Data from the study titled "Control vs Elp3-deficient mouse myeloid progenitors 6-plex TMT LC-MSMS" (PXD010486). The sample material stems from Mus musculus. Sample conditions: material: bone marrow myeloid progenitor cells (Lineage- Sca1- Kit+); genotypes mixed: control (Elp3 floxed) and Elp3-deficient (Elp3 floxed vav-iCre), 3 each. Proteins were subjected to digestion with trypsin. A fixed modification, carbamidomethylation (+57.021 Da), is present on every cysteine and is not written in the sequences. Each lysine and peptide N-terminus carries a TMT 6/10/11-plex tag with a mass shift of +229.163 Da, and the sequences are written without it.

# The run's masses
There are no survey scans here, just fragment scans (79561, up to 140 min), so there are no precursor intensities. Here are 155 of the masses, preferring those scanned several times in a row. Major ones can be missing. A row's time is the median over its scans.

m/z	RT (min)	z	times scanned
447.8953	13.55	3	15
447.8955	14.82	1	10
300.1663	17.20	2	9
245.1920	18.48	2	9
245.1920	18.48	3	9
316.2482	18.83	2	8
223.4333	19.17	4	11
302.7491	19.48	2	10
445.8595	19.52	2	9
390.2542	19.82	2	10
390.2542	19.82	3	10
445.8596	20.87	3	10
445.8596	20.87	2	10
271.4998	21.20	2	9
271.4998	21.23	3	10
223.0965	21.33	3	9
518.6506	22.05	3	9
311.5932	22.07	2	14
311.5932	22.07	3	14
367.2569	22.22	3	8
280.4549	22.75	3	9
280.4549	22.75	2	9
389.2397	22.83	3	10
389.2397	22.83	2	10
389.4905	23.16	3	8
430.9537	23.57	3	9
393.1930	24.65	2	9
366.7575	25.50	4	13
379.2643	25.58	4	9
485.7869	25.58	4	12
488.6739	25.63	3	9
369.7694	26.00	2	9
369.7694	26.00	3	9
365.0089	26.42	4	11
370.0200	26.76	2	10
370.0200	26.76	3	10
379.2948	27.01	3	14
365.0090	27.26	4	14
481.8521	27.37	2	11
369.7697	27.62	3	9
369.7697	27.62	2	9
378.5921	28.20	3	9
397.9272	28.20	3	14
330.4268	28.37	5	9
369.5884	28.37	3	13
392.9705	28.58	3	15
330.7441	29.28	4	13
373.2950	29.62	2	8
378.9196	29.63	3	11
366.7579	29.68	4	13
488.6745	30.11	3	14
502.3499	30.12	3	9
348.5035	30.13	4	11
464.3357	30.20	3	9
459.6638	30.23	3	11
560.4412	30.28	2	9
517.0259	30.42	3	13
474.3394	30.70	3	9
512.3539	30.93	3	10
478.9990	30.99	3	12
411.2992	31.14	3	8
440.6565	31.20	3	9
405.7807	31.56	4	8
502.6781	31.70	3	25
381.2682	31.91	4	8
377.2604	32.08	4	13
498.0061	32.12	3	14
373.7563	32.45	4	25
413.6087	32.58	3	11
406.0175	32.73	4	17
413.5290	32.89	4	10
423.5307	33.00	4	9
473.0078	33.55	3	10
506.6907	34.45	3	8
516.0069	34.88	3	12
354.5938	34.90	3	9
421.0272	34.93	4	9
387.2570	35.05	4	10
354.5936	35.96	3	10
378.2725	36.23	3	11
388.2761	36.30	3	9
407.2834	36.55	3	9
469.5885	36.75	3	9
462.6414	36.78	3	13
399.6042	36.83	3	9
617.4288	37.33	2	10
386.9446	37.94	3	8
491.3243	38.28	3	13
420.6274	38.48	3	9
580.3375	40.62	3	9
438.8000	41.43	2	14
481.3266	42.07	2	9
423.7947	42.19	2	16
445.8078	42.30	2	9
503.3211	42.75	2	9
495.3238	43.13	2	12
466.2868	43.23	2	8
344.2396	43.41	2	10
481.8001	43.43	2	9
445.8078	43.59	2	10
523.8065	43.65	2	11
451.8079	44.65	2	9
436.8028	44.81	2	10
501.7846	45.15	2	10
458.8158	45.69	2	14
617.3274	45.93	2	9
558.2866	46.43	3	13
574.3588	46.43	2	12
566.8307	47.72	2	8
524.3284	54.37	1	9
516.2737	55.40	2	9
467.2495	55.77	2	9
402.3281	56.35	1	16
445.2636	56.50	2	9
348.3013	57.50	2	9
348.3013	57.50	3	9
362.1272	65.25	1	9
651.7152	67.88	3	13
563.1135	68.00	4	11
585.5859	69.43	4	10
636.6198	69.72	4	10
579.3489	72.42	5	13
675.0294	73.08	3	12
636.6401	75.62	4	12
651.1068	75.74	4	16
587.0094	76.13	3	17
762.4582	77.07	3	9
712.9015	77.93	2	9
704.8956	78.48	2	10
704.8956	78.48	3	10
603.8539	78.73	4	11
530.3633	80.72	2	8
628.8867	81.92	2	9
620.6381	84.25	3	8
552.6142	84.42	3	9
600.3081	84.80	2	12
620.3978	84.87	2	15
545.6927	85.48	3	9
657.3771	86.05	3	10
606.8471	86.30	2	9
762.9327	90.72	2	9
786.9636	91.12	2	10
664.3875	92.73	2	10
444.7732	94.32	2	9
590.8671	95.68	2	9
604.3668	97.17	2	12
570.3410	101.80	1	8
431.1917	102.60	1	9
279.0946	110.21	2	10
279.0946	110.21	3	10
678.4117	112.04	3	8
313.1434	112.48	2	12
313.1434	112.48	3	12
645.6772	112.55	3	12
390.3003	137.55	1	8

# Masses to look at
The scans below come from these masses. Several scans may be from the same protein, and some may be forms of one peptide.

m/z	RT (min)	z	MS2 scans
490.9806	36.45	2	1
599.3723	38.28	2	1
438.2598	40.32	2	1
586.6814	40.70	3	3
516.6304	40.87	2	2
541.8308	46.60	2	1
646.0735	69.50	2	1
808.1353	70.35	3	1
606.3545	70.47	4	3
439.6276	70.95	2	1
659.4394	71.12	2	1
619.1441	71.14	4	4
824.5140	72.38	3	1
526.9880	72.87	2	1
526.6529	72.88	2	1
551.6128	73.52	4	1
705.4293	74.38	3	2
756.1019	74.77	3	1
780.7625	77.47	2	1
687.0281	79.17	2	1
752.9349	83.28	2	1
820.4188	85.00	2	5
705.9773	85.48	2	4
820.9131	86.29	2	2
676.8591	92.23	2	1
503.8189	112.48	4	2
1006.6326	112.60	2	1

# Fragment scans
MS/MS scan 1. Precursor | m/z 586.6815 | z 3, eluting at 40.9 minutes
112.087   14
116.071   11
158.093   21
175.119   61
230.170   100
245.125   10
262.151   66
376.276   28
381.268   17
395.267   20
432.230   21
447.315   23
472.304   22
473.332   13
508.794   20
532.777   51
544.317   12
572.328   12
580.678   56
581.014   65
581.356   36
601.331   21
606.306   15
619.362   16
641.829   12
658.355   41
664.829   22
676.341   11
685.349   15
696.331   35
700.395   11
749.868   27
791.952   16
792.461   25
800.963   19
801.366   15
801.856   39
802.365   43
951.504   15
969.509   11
Assignment: TKTPGP[Oxidation]GAQSALR
Probability correct: 35%
Fragment matches: {"tag ion": 230.170, "precursor-NH3³⁺": 581.014, "y1": 175.119, "precursor-H2O³⁺": 580.678, "b12²⁺": 792.461, "b5²⁺": 472.304, "y1-NH3": 158.093, "b3²⁺": 395.267, "y10-H2O": 951.504, "imm R-NH3": 112.087, "y10": 969.509, "b10²⁺": 700.395}

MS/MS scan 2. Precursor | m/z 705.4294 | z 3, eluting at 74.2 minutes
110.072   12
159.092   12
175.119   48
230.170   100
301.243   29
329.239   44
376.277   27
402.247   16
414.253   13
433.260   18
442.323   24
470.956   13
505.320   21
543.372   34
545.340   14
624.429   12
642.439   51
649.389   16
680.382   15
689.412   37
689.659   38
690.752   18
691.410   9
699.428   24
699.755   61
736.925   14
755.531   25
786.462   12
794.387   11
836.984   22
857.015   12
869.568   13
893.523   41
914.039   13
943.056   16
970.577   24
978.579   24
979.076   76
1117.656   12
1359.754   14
Assignment: VLTVINQTQKENLR
Probability correct: 99%
Fragment matches: {"tag ion": 230.170, "precursor-NH3³⁺": 699.755, "b4": 642.439, "y1": 175.119, "b1": 329.239, "y13²⁺": 893.523, "b3": 543.372, "a1": 301.243, "b5": 755.531, "b13²⁺": 970.577, "b2": 442.323, "precursor-H2O³⁺": 699.428, "y12²⁺": 836.984, "y3": 402.247, "y9²⁺": 680.382, "y9": 1359.754, "y10²⁺": 736.925, "b6": 869.568, "b12²⁺": 914.039, "b4-H2O": 624.429, "y11²⁺": 786.462, "y7": 1117.656, "b11²⁺": 857.015}

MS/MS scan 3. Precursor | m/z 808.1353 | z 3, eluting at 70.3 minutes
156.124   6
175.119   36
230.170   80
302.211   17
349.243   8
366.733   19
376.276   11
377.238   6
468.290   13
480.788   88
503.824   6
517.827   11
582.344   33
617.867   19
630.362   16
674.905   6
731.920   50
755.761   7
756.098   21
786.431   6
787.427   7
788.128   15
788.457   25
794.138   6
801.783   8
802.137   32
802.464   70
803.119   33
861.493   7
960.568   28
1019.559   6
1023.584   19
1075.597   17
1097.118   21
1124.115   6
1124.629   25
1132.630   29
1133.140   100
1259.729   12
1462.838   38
Assignment: FSNKVEAIDVEEAKR
Probability correct: 99%
Fragment matches: {"y6²⁺": 480.788, "tag ion": 230.170, "precursor-NH3³⁺": 802.464, "b9²⁺": 731.920, "b9": 1462.838, "y1": 175.119, "b6²⁺": 582.344, "precursor-H2O³⁺": 802.137, "y6": 960.568, "y4²⁺": 366.733, "b7²⁺": 617.867, "y14²⁺": 1023.584, "y3²⁺": 302.211, "y7": 1075.597, "y9²⁺": 630.362, "b4²⁺": 468.290, "b5²⁺": 517.827, "a1": 349.243, "y5": 861.493, "b1": 377.238}

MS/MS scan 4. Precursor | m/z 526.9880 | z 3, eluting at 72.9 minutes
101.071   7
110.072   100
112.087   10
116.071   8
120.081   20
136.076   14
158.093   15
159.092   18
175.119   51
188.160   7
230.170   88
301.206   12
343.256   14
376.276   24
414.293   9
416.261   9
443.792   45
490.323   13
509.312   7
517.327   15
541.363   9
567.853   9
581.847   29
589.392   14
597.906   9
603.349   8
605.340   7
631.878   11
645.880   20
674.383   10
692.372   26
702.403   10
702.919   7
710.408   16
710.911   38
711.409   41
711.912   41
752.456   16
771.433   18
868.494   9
Assignment: ALKDFEQLR with an M+1 precursor
Probability correct: 99%
Fragment matches: {"tag ion": 230.170, "y1": 175.119, "b4²⁺": 443.792, "b6²⁺": 581.847, "y5": 692.372, "imm F": 120.081, "b7²⁺": 645.880, "y1-NH3": 158.093, "b5²⁺": 517.327, "b1": 301.206, "imm R-NH3": 112.087, "b2": 414.293, "y3": 416.261, "imm Q": 101.071}

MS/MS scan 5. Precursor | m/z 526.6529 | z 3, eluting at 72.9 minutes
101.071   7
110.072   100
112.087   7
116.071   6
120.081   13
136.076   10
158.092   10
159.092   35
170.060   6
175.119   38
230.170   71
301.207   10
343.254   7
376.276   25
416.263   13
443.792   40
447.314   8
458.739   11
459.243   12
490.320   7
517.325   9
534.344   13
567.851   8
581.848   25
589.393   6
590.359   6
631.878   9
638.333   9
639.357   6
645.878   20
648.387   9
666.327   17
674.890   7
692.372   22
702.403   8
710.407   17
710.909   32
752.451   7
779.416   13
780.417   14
Assignment: ALKDFEQLR
Probability correct: 99%
Fragment matches: {"tag ion": 230.170, "b4²⁺": 443.792, "y1": 175.119, "b6²⁺": 581.848, "y5": 692.372, "b7²⁺": 645.878, "imm F": 120.081, "y3": 416.263, "b1": 301.207, "y1-NH3": 158.092, "b5²⁺": 517.325, "imm R-NH3": 112.087, "imm Q": 101.071}
Likely also present: YSGELHLVHWNSAK, charge 4, m/z 525.54; its peaks: y1 376.276, y2 447.314, y3 534.344, y4 648.387, b4 666.327, b5 779.416

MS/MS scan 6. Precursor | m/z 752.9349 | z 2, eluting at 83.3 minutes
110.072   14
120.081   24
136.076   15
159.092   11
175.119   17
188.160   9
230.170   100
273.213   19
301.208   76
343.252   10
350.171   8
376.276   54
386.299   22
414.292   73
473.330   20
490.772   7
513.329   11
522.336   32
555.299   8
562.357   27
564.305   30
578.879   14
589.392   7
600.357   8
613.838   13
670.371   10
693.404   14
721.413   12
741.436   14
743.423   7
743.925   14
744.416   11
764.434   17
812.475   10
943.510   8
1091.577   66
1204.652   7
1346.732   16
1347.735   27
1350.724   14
Assignment: ALPTEAMWK
Probability correct: 99%
Fragment matches: {"tag ion": 230.170, "b1": 301.208, "b2": 414.292, "y7": 1091.577, "y1": 376.276, "y2": 562.357, "a2": 386.299, "a1": 273.213, "y4": 764.434, "precursor-H2O²⁺": 743.925, "b5": 741.436, "imm W": 159.092, "precursor-NH3²⁺": 744.416, "b6": 812.475, "b7": 943.510, "y8": 1204.652}

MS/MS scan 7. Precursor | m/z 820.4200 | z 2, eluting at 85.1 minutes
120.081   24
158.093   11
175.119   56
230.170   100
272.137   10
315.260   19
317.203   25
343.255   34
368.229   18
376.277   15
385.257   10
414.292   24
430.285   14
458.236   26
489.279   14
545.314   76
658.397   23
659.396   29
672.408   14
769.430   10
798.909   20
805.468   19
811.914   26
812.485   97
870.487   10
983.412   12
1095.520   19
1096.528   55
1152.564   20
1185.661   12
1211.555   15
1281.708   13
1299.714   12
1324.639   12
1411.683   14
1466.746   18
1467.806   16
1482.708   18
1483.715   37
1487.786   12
Assignment: SLDLFGCEVTNR
Probability correct: 99%
Fragment matches: {"tag ion": 230.170, "b3": 545.314, "y1": 175.119, "precursor-NH3²⁺": 811.914, "b1": 317.203, "imm F": 120.081, "b4": 658.397, "y9": 1095.520, "b5": 805.468, "b2": 430.285, "y4": 489.279, "y1-NH3": 158.093, "y2-NH3": 272.137}

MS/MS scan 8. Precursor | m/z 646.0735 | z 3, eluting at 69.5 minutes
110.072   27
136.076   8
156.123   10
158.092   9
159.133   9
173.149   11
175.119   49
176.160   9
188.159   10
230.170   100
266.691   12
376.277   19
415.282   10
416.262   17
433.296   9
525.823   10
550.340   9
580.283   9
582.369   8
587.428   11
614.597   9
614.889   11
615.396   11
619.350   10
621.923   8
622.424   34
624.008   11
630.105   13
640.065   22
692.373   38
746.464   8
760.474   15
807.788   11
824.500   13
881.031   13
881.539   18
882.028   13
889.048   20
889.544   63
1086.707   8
Assignment: KALKDFEQLR with an M+1 precursor
Probability correct: 99%
Fragment matches: {"tag ion": 230.170, "y1": 175.119, "y5": 692.373, "b5²⁺": 622.424, "precursor-NH3³⁺": 640.065, "y3": 416.262, "b7²⁺": 760.474, "b8²⁺": 824.500, "b1": 587.428, "y1-NH3": 158.092}

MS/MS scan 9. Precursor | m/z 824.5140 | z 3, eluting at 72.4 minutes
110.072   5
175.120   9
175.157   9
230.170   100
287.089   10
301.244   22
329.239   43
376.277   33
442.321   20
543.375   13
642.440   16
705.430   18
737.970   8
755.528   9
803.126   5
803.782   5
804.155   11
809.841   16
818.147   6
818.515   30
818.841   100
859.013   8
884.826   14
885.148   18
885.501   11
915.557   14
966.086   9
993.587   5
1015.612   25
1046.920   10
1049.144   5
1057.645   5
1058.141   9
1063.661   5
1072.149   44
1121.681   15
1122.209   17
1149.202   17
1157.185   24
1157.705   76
Compared with scan 2, this peptide measures about 357.25 Da heavier. The peaks in common include that scan's b1, b2, b3, b4 and b5. Shifted by that mass, divided by the ion's charge: scan 2's y9²⁺ to 859.013 (y10²⁺ here), y10²⁺ to 915.557 (y11²⁺ here), y12²⁺ to 1015.612 (y13²⁺ here), y13²⁺ to 1072.149 (y14²⁺ here).
Assignment: VLTVINQTQKENLRK
Probability correct: 99%
Fragment matches: {"precursor-NH3³⁺": 818.841, "tag ion": 230.170, "y14²⁺": 1072.149, "b1": 329.239, "y1": 376.277, "precursor-H2O³⁺": 818.515, "y13²⁺": 1015.612, "a1": 301.244, "b2": 442.321, "b4": 642.440, "y11²⁺": 915.557, "b3": 543.375, "b5": 755.528, "y8²⁺": 737.970, "y10²⁺": 859.013}

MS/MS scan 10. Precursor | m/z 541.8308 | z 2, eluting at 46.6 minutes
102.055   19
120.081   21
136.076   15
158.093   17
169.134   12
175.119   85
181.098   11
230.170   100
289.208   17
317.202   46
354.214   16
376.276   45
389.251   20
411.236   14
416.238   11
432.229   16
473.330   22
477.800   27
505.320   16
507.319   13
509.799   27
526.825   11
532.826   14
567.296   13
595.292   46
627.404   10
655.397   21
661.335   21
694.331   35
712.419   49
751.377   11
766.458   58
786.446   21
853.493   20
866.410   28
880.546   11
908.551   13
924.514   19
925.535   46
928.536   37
Assignment: SPQLGPVR
Probability correct: 98%
Fragment matches: {"tag ion": 230.170, "y1": 175.119, "y7": 766.458, "b5": 712.419, "b1": 317.202, "b4": 655.397, "a1": 289.208, "y1-NH3": 158.093, "y3-NH3": 354.214, "precursor-H2O²⁺": 532.826, "y4-NH3": 411.236, "a4": 627.404}

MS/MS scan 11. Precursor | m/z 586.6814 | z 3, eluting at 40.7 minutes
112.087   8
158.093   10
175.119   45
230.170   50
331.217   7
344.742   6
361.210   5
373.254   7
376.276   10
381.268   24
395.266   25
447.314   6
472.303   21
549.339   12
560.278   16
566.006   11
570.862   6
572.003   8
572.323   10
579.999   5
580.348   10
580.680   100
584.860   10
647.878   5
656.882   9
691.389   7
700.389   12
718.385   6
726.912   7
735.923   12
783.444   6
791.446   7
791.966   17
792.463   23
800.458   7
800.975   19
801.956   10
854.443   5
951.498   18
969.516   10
Assignment: unknown

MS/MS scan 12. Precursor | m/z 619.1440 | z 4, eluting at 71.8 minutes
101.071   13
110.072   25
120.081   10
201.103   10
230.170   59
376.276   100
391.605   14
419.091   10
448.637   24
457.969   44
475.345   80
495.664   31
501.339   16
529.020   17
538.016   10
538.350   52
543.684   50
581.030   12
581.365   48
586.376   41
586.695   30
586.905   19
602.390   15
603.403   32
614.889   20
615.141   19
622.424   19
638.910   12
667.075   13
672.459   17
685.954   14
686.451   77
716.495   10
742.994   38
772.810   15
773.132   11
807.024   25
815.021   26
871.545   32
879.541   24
Assignment: none found

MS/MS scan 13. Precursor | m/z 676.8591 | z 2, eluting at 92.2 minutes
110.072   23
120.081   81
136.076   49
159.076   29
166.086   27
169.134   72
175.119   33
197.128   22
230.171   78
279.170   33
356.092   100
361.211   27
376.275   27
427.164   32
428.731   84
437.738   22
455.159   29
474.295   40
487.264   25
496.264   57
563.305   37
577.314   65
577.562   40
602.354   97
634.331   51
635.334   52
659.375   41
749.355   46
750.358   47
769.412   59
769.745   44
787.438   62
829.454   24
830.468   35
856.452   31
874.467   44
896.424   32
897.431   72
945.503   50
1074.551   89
Assignment: MLQGQSAELF
Probability correct: 99%
Fragment matches: {"b3": 602.354, "b8": 1074.551, "imm F": 120.081, "tag ion": 230.171, "b5": 787.438, "b7": 945.503, "b6": 874.467, "b4": 659.375, "b2": 474.295, "y2": 279.170, "b6-H2O": 856.452, "y1": 166.086, "b1": 361.211}

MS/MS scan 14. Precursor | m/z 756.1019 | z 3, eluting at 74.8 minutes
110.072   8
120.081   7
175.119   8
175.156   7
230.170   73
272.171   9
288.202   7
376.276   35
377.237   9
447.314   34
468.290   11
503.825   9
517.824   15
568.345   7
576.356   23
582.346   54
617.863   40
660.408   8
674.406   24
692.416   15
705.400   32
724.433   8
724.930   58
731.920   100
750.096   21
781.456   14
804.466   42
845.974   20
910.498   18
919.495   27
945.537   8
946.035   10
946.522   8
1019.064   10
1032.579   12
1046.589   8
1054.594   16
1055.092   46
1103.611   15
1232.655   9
Against scan 3, this peptide measures about 156.10 Da lighter. Shared peaks include scan 3's b1, b4²⁺, b5²⁺, b6²⁺, b7²⁺ and b9²⁺. Moved by the same mass, divided by the ion's charge: that scan's y5 to 705.400 (y4 here), y6 to 804.466 (y5 here), y7 to 919.495 (y6 here), y14²⁺ to 945.537 (y13²⁺ here).
Assignment: FSNKVEAIDVEEAK
Probability correct: 99%
Fragment matches: {"b9²⁺": 731.920, "tag ion": 230.170, "b6²⁺": 582.346, "y5": 804.466, "b7²⁺": 617.863, "y1": 376.276, "y2": 447.314, "y4": 705.400, "y6": 919.495, "b8²⁺": 674.406, "y3": 576.356, "precursor-H2O³⁺": 750.096, "b11²⁺": 845.974, "b12²⁺": 910.498, "b5²⁺": 517.824, "y8": 1103.611, "b10²⁺": 781.456, "y7": 1032.579, "b4²⁺": 468.290, "y13²⁺ iso1": 946.035, "y9": 1232.655, "b1": 377.237, "y13²⁺": 945.537, "imm F": 120.081}

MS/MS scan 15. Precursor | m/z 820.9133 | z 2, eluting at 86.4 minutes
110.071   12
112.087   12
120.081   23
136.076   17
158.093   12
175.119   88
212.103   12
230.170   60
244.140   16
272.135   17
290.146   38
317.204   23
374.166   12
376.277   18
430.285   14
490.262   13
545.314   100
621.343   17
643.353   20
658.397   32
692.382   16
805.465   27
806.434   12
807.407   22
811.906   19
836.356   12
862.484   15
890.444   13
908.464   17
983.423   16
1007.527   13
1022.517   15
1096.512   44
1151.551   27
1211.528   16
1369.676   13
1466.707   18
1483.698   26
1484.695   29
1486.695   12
Compared with scan 7, the neutral mass is about 0.99 Da heavier. The peaks in common include that scan's b1, b2, b3, b4, b5 and y1. Moved by the same mass: scan 7's y4 to 490.262, y9 to 1096.512.
Assignment: SLDLFGCEVTN[Deamidated]R
Probability correct: 99%
Fragment matches: {"b3": 545.314, "y1": 175.119, "tag ion": 230.170, "y9": 1096.512, "y2": 290.146, "b4": 658.397, "b5": 805.465, "b8": 1151.551, "b1": 317.204, "imm F": 120.081, "precursor-H2O²⁺": 811.906, "b11": 1466.707, "y2-H2O": 272.135, "y8": 983.423, "y10": 1211.528, "b6": 862.484, "b7": 1022.517, "b2": 430.285, "y4": 490.262, "y7": 836.356, "imm R-NH3": 112.087, "y1-NH3": 158.093, "y3-NH3": 374.166}

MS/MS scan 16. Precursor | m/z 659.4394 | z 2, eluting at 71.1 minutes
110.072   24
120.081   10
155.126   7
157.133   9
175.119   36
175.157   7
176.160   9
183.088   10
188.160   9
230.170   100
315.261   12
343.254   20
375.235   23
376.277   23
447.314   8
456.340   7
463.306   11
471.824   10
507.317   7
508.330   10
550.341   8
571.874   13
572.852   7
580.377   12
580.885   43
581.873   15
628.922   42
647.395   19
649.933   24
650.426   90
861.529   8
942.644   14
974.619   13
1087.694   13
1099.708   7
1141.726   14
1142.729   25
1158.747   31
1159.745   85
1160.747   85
Assignment: LLKELSR with an M+1 precursor
Probability correct: 75%
Fragment matches: {"tag ion": 230.170, "precursor-NH3²⁺": 650.426, "y1": 175.119, "precursor-H2O²⁺": 649.933, "y3": 375.235, "b1": 343.254, "b4": 942.644, "b6²⁺": 571.874, "y6": 974.619, "a1": 315.261, "b4-NH3²⁺": 463.306, "b4²⁺": 471.824, "y5": 861.529, "b2": 456.340}

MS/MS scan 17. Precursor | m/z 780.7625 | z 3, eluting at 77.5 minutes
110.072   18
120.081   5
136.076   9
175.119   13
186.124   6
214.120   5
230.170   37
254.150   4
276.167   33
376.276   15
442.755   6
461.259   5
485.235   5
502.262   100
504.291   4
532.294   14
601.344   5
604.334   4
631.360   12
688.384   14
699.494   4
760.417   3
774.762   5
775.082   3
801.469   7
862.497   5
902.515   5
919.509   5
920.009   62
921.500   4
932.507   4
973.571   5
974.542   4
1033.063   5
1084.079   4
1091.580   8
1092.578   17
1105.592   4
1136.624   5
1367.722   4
Assignment: GSSAVGLTAYVMKDPETR
Probability correct: 99%
Fragment matches: {"y4": 502.262, "b14²⁺": 920.009, "tag ion": 230.170, "y2": 276.167, "b4": 532.294, "b6": 688.384, "y1": 175.119, "b5": 631.360, "imm Y": 136.076, "b7": 801.469, "b3": 461.259, "b16²⁺": 1033.063, "precursor-H2O³⁺": 774.762, "b8": 902.515, "y4-NH3": 485.235, "b10": 1136.624, "b13²⁺": 862.497, "y6": 974.542, "y9": 1367.722, "internal MKD": 604.334, "y7": 1105.592, "precursor-NH3³⁺": 775.082}

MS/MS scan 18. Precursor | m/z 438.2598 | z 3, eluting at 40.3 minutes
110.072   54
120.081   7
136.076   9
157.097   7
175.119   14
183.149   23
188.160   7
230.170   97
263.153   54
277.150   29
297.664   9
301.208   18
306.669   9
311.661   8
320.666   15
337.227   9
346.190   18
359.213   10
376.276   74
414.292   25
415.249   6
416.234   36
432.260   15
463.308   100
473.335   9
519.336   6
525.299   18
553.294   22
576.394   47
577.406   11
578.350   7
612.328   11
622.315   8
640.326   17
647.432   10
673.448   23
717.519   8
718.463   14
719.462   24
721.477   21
Assignment: EGHSPLSK
Probability correct: 99%
Fragment matches: {"y2": 463.308, "tag ion": 230.170, "y1": 376.276, "imm H": 110.072, "y3": 576.394, "b2": 416.234, "b3²⁺": 277.150, "y4": 673.448, "b3": 553.294, "a3": 525.299, "b4": 640.326, "b4²⁺": 320.666, "precursor-H2O³⁺": 432.260, "a4": 612.328, "b1": 359.213, "y4²⁺": 337.227, "b4-H2O²⁺": 311.661, "b4-H2O": 622.315}

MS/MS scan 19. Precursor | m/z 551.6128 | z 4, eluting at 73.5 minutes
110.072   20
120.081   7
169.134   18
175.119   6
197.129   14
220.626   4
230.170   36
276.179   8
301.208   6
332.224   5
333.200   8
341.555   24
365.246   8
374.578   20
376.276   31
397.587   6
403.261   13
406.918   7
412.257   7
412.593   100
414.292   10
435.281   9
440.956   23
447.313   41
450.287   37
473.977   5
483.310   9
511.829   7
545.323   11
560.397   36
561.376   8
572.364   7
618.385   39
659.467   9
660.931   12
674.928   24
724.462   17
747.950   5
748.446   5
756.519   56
Assignment: AIHNKVNIVPVIAK
Probability correct: 99%
Fragment matches: {"b7³⁺": 412.593, "y5": 756.519, "y2": 447.313, "b7²⁺": 618.385, "b8³⁺": 450.287, "y3": 560.397, "tag ion": 230.170, "y1": 376.276, "b8²⁺": 674.928, "b5³⁺": 341.555, "imm H": 110.072, "b6³⁺": 374.578, "internal VP-CO": 169.134, "b9²⁺": 724.462, "internal VP": 197.129, "b2": 414.292, "y4": 659.467, "b9³⁺": 483.310, "b3²⁺": 276.179, "b4²⁺": 333.200, "b5²⁺": 511.829, "b1": 301.208}

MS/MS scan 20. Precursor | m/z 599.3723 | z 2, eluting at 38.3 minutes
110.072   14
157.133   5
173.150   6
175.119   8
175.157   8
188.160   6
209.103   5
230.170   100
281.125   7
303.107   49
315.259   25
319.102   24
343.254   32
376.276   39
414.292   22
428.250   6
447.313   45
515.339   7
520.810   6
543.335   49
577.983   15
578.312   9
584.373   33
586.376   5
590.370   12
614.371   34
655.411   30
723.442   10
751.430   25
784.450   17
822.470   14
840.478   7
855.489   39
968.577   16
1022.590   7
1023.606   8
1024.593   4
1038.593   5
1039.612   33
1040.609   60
Assignment: LAEAHAK
Probability correct: 99%
Fragment matches: {"tag ion": 230.170, "b3": 543.335, "y2": 447.313, "y6": 855.489, "y1": 376.276, "b4": 614.371, "y3": 584.373, "b1": 343.254, "y4": 655.411, "b5": 751.430, "a1": 315.259, "b2": 414.292, "y5": 784.450, "b6": 822.470, "imm H": 110.072, "precursor-H2O²⁺": 590.370, "a3": 515.339, "y6²⁺": 428.250, "a4": 586.376, "internal AH": 209.103}

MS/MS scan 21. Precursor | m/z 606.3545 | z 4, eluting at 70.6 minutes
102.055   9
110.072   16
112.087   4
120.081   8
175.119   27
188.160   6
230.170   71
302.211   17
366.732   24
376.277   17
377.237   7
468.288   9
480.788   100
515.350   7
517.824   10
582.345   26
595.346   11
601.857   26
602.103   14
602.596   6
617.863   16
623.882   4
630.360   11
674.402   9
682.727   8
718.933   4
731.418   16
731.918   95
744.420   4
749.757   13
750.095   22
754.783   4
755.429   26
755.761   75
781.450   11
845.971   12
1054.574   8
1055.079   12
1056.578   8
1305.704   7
The same neutral mass as scan 3, at another charge and at about the same time. The peaks in common include that scan's b6²⁺, b7²⁺, b9²⁺, y1, y3²⁺, y4²⁺, y6²⁺ and y9²⁺.
Assignment: FSNKVEAIDVEEAKR
Probability correct: 99%
Fragment matches: {"y6²⁺": 480.788, "b9²⁺": 731.918, "tag ion": 230.170, "y1": 175.119, "b6²⁺": 582.345, "precursor-H2O⁴⁺": 601.857, "y4²⁺": 366.732, "b14³⁺": 750.095, "y3²⁺": 302.211, "b7²⁺": 617.863, "precursor-NH3⁴⁺": 602.103, "b11²⁺": 845.971, "b10²⁺": 781.450, "y9²⁺": 630.360, "b5²⁺": 517.824, "b4²⁺": 468.288, "imm E": 102.055, "b8²⁺": 674.402, "y14³⁺": 682.727, "imm F": 120.081, "y2-NH3": 515.350, "b1": 377.237, "y11²⁺": 744.420, "imm R-NH3": 112.087}

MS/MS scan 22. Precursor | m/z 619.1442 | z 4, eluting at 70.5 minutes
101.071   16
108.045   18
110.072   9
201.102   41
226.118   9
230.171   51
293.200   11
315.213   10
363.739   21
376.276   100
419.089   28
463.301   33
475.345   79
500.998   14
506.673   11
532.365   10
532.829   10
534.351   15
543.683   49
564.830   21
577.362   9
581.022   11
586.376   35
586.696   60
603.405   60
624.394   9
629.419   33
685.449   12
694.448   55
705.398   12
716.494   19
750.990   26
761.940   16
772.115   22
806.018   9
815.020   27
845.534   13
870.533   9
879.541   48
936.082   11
Assignment: unknown

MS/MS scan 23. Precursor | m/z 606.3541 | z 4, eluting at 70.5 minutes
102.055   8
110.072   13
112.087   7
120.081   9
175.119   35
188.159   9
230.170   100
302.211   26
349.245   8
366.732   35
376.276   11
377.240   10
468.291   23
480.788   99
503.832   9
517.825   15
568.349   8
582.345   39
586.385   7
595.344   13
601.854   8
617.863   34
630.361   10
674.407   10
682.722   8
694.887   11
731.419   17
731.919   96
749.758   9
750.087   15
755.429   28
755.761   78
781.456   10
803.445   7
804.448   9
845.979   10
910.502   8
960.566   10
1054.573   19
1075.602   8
Same precursor as scan 21 and at about the same time. The peaks in common include scan 21's b10²⁺, b11²⁺, y1, y3²⁺, y4²⁺, y6²⁺, y9²⁺ and y14³⁺.
Assignment: FSNKVEAIDVEEAKR
Probability correct: 99%
Fragment matches: {"tag ion": 230.170, "y6²⁺": 480.788, "b9²⁺": 731.919, "b6²⁺": 582.345, "y1": 175.119, "y4²⁺": 366.732, "b7²⁺": 617.863, "y3²⁺": 302.211, "b4²⁺": 468.291, "b5²⁺": 517.825, "y10²⁺": 694.887, "y6": 960.566, "b11²⁺": 845.979, "b10²⁺": 781.456, "b1": 377.240, "y9²⁺": 630.361, "b8²⁺": 674.407, "imm F": 120.081, "a1": 349.245, "y14³⁺": 682.722, "precursor-H2O⁴⁺": 601.854, "imm E": 102.055, "y7": 1075.602, "b12²⁺": 910.502, "y3-NH3": 586.385, "imm R-NH3": 112.087}

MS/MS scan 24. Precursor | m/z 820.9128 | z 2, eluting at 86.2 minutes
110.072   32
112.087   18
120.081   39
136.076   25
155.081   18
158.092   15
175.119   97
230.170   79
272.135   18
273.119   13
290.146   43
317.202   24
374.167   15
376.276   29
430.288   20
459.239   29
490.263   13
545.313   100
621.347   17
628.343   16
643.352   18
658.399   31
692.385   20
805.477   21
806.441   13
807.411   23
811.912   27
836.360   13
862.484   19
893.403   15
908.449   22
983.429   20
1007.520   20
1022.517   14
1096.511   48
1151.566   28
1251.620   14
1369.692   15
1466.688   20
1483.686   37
Same precursor as scan 15 and at about the same time. The peaks in common include scan 15's b8, b11, y1, y2, y4, y7, y8 and y9.
Assignment: SLDLFGCEVTN[Deamidated]R
Probability correct: 99%
Fragment matches: {"b3": 545.313, "y1": 175.119, "tag ion": 230.170, "y9": 1096.511, "y2": 290.146, "imm F": 120.081, "b4": 658.399, "b8": 1151.566, "precursor-H2O²⁺": 811.912, "b1": 317.202, "b5": 805.477, "b2": 430.288, "y8": 983.429, "b11": 1466.688, "b6": 862.484, "y2-H2O": 272.135, "imm R-NH3": 112.087, "y1-NH3": 158.092, "y3-NH3": 374.167, "b7": 1022.517, "y2-NH3": 273.119, "y7": 836.360, "y4": 490.263}

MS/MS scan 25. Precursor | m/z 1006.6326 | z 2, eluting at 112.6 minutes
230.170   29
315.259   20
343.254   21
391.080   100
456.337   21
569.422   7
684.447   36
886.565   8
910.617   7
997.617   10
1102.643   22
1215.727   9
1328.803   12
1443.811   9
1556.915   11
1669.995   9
Assignment: IILDLISESPIKGR
Probability correct: 99%
Fragment matches: {"b4": 684.447, "tag ion": 230.170, "y8": 1102.643, "b1": 343.254, "b2": 456.337, "a1": 315.259, "y10": 1328.803, "y12": 1556.915, "precursor-H2O²⁺": 997.617, "y9": 1215.727, "y13": 1669.995, "y11": 1443.811, "y6": 886.565, "b6": 910.617, "b3": 569.422}

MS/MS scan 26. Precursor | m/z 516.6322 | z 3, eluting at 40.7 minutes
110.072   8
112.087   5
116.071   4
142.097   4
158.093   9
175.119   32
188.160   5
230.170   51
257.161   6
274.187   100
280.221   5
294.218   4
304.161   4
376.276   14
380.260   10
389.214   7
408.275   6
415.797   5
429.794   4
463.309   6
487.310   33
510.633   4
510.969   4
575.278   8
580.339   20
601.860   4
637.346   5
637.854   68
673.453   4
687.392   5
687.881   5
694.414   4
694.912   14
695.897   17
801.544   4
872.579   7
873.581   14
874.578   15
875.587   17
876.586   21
Assignment: KATVDADDVR
Probability correct: 99%
Fragment matches: {"y2": 274.187, "b8²⁺": 637.854, "tag ion": 230.170, "b5²⁺": 487.310, "y1": 175.119, "b7²⁺": 580.339, "b3²⁺": 380.260, "y1-NH3": 158.093, "y5": 575.278, "y3": 389.214, "y2-NH3": 257.161, "b9²⁺": 687.392, "imm R-NH3": 112.087, "b4²⁺": 429.794, "b1²⁺": 294.218, "precursor-H2O³⁺ iso1": 510.969, "precursor-H2O³⁺": 510.633}

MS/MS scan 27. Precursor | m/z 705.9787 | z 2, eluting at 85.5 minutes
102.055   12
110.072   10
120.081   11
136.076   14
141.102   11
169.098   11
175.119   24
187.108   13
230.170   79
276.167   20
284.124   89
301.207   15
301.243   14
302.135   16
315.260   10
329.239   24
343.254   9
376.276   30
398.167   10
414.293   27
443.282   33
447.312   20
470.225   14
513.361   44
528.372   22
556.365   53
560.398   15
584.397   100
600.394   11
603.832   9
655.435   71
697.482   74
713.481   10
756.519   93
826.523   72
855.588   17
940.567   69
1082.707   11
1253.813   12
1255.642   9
Relative to scan 19, this peptide measures about 792.48 Da lighter. The peaks in common include scan 19's y1, y2, y3 and y5.
Assignment: VNIVPVIAK
Probability correct: 99%
Fragment matches: {"y5": 756.519, "tag ion": 230.170, "b4": 655.435, "b3": 556.365, "b2": 443.282, "y1": 376.276, "b1": 329.239, "a3": 528.372, "y2": 447.312, "y6": 855.588, "y3": 560.398, "a1": 301.243, "y8": 1082.707}

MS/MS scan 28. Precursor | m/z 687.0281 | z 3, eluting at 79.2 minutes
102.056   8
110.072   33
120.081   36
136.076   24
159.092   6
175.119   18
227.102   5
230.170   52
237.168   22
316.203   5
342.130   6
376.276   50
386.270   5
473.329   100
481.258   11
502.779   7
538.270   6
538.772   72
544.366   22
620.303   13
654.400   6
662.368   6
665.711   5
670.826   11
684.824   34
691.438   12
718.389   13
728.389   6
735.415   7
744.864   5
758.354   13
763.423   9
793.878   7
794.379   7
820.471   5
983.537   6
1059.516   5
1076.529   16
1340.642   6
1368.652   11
Assignment: RWYPEDYEFAPK
Probability correct: 99%
Fragment matches: {"y2": 473.329, "b6²⁺": 538.772, "tag ion": 230.170, "y1": 376.276, "imm F": 120.081, "b8²⁺": 684.824, "imm Y": 136.076, "y2²⁺": 237.168, "y3": 544.366, "b6": 1076.529, "b3-NH3": 718.389, "b9²⁺": 758.354, "b7²⁺": 620.303, "y4": 691.438, "b8": 1368.652, "b5²⁺": 481.258, "imm E": 102.056, "b10²⁺ iso1": 794.379, "b10²⁺": 793.878, "b3": 735.415, "a8": 1340.642, "y6": 983.537, "internal PED": 342.130, "imm W": 159.092, "y5": 820.471, "b6-NH3": 1059.516, "b1": 386.270, "internal PE": 227.102}

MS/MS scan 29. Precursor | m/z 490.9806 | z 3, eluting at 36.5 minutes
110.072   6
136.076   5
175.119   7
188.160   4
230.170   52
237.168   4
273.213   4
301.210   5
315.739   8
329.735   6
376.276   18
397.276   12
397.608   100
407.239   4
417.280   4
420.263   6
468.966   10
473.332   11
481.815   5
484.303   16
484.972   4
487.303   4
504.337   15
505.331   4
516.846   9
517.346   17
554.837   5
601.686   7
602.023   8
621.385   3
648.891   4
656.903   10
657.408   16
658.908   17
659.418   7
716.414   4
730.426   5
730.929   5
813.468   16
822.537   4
Assignment: AKPPDQK
Probability correct: 98%
Fragment matches: {"tag ion": 230.170, "y1": 376.276, "b5²⁺": 484.303, "y5": 813.468, "y2": 504.337, "b2²⁺": 329.735, "b1": 301.210, "y4": 716.414, "y5²⁺": 407.239, "y2-NH3": 487.303, "precursor-H2O³⁺": 484.972, "a1": 273.213}

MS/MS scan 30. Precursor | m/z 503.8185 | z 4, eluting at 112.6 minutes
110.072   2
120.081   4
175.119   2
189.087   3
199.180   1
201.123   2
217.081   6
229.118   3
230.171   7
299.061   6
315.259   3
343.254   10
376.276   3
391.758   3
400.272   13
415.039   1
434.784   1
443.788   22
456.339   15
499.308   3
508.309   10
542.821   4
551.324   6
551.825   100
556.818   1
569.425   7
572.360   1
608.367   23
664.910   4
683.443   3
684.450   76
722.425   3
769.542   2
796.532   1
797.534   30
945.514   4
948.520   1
Same neutral mass as scan 25, in a different charge state and at about the same time. Shared peaks include that scan's b1, b2, b3 and b4.
Assignment: IILDLISESPIKGR
Probability correct: 99%
Fragment matches: {"y8²⁺": 551.825, "b4": 684.450, "b5": 797.534, "y9²⁺": 608.367, "y6²⁺": 443.788, "b2": 456.339, "y5²⁺": 400.272, "y7²⁺": 508.309, "b1": 343.254, "b3": 569.425, "tag ion": 230.171, "internal SE": 217.081, "y10²⁺": 664.910, "y8-H2O²⁺": 542.821, "a1": 315.259, "y11²⁺": 722.425, "internal SE-CO": 189.087, "internal LD": 229.118, "y5-NH3²⁺": 391.758, "internal IS": 201.123, "a5": 769.542, "y1": 175.119, "y6-H2O²⁺": 434.784}

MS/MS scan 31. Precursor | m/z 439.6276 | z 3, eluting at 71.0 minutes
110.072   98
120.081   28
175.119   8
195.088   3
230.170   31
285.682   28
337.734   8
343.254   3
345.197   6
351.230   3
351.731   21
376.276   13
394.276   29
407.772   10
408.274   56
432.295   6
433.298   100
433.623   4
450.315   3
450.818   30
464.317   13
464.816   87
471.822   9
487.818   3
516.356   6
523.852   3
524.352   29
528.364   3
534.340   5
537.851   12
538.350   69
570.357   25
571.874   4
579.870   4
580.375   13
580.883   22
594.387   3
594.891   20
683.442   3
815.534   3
Assignment: LLKELSR
Probability correct: 45%
Fragment matches: {"tag ion": 230.170, "b4²⁺": 471.822, "y1": 175.119, "b6²⁺": 571.874, "precursor-H2O³⁺": 433.623, "y6²⁺": 487.818, "b5²⁺": 528.364, "b1": 343.254}

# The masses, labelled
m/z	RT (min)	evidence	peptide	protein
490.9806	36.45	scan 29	AKPPDQK	Syncrip
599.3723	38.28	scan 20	LAEAHAK	Mcm4
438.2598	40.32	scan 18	EGHSPLSK	Mki67
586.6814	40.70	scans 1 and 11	TKTPGP[Oxidation]GAQSALR (only a guess)	Rps14, if the peptide is right
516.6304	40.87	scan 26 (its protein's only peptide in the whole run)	KATVDADDVR	Taf9 (rests on one peptide)
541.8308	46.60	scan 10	SPQLGPVR	Mki67
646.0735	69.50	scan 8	KALKDFEQLR with an M+1 precursor	Utp14a
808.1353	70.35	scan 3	FSNKVEAIDVEEAKR	Mcm4
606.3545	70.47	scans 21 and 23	FSNKVEAIDVEEAKR	Mcm4
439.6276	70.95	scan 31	LLKELSR (only a guess)	Mcm4 (or a close relative), if the peptide is right
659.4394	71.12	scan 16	LLKELSR with an M+1 precursor (uncertain)	Mcm4 (or a close relative), if the peptide is right
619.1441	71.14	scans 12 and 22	unknown	-
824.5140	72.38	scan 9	VLTVINQTQKENLRK	Rpl35
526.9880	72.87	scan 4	ALKDFEQLR with an M+1 precursor	Utp14a
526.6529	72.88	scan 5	ALKDFEQLR	Utp14a
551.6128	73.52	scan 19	AIHNKVNIVPVIAK	Septin2
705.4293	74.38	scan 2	VLTVINQTQKENLR	Rpl35
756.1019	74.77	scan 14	FSNKVEAIDVEEAK	Mcm4
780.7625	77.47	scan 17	GSSAVGLTAYVMKDPETR	Mcm4
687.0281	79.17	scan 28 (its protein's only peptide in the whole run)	RWYPEDYEFAPK	Rexo2 (rests on one peptide)
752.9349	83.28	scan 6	ALPTEAMWK	Utp6
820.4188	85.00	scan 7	SLDLFGCEVTNR	Anp32b
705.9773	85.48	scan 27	VNIVPVIAK	Septin2 (or a close relative)
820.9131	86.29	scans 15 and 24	SLDLFGCEVTN[Deamidated]R	Anp32b
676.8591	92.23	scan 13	MLQGQSAELF	Utp6
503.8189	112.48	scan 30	IILDLISESPIKGR	Hnrnpk
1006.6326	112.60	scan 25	IILDLISESPIKGR	Hnrnpk

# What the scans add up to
- Scans 2 and 9: 2 peptides of Large ribosomal subunit protein uL29 (Rpl35, Q6ZWV7). These scans cover residues 57-71 of its 123 residues.
- Scans 3, 14, 17, 20, 21 and 23: 4 peptides of DNA replication licensing factor MCM4 (Mcm4, P49717). These scans cover residues 536-553, 739-745 and 748-762 of its 862 residues. Scans 16 and 31 may belong here too.
- Scans 4, 5 and 8: 2 peptides of U3 small nucleolar RNA-associated protein 14 homolog A (Utp14a, Q640M1). These scans cover residues 263-272 of its 767 residues.
- Scans 6 and 13: 2 peptides of U3 small nucleolar RNA-associated protein 6 homolog (Utp6, Q8VCY6). These scans cover residues 320-328 and 577-586 of its 597 residues.
- Scans 10 and 18: 2 peptides of Proliferation marker protein Ki-67 (Mki67, E9PVX6). These scans cover residues 1587-1594 and 2330-2337 of its 3177 residues.
- Scans 19 and 27: 2 peptides of Septin-2 (Septin2, P42208). These scans cover residues 170-183 of its 361 residues. 1 of the peptides could also come from a close relative.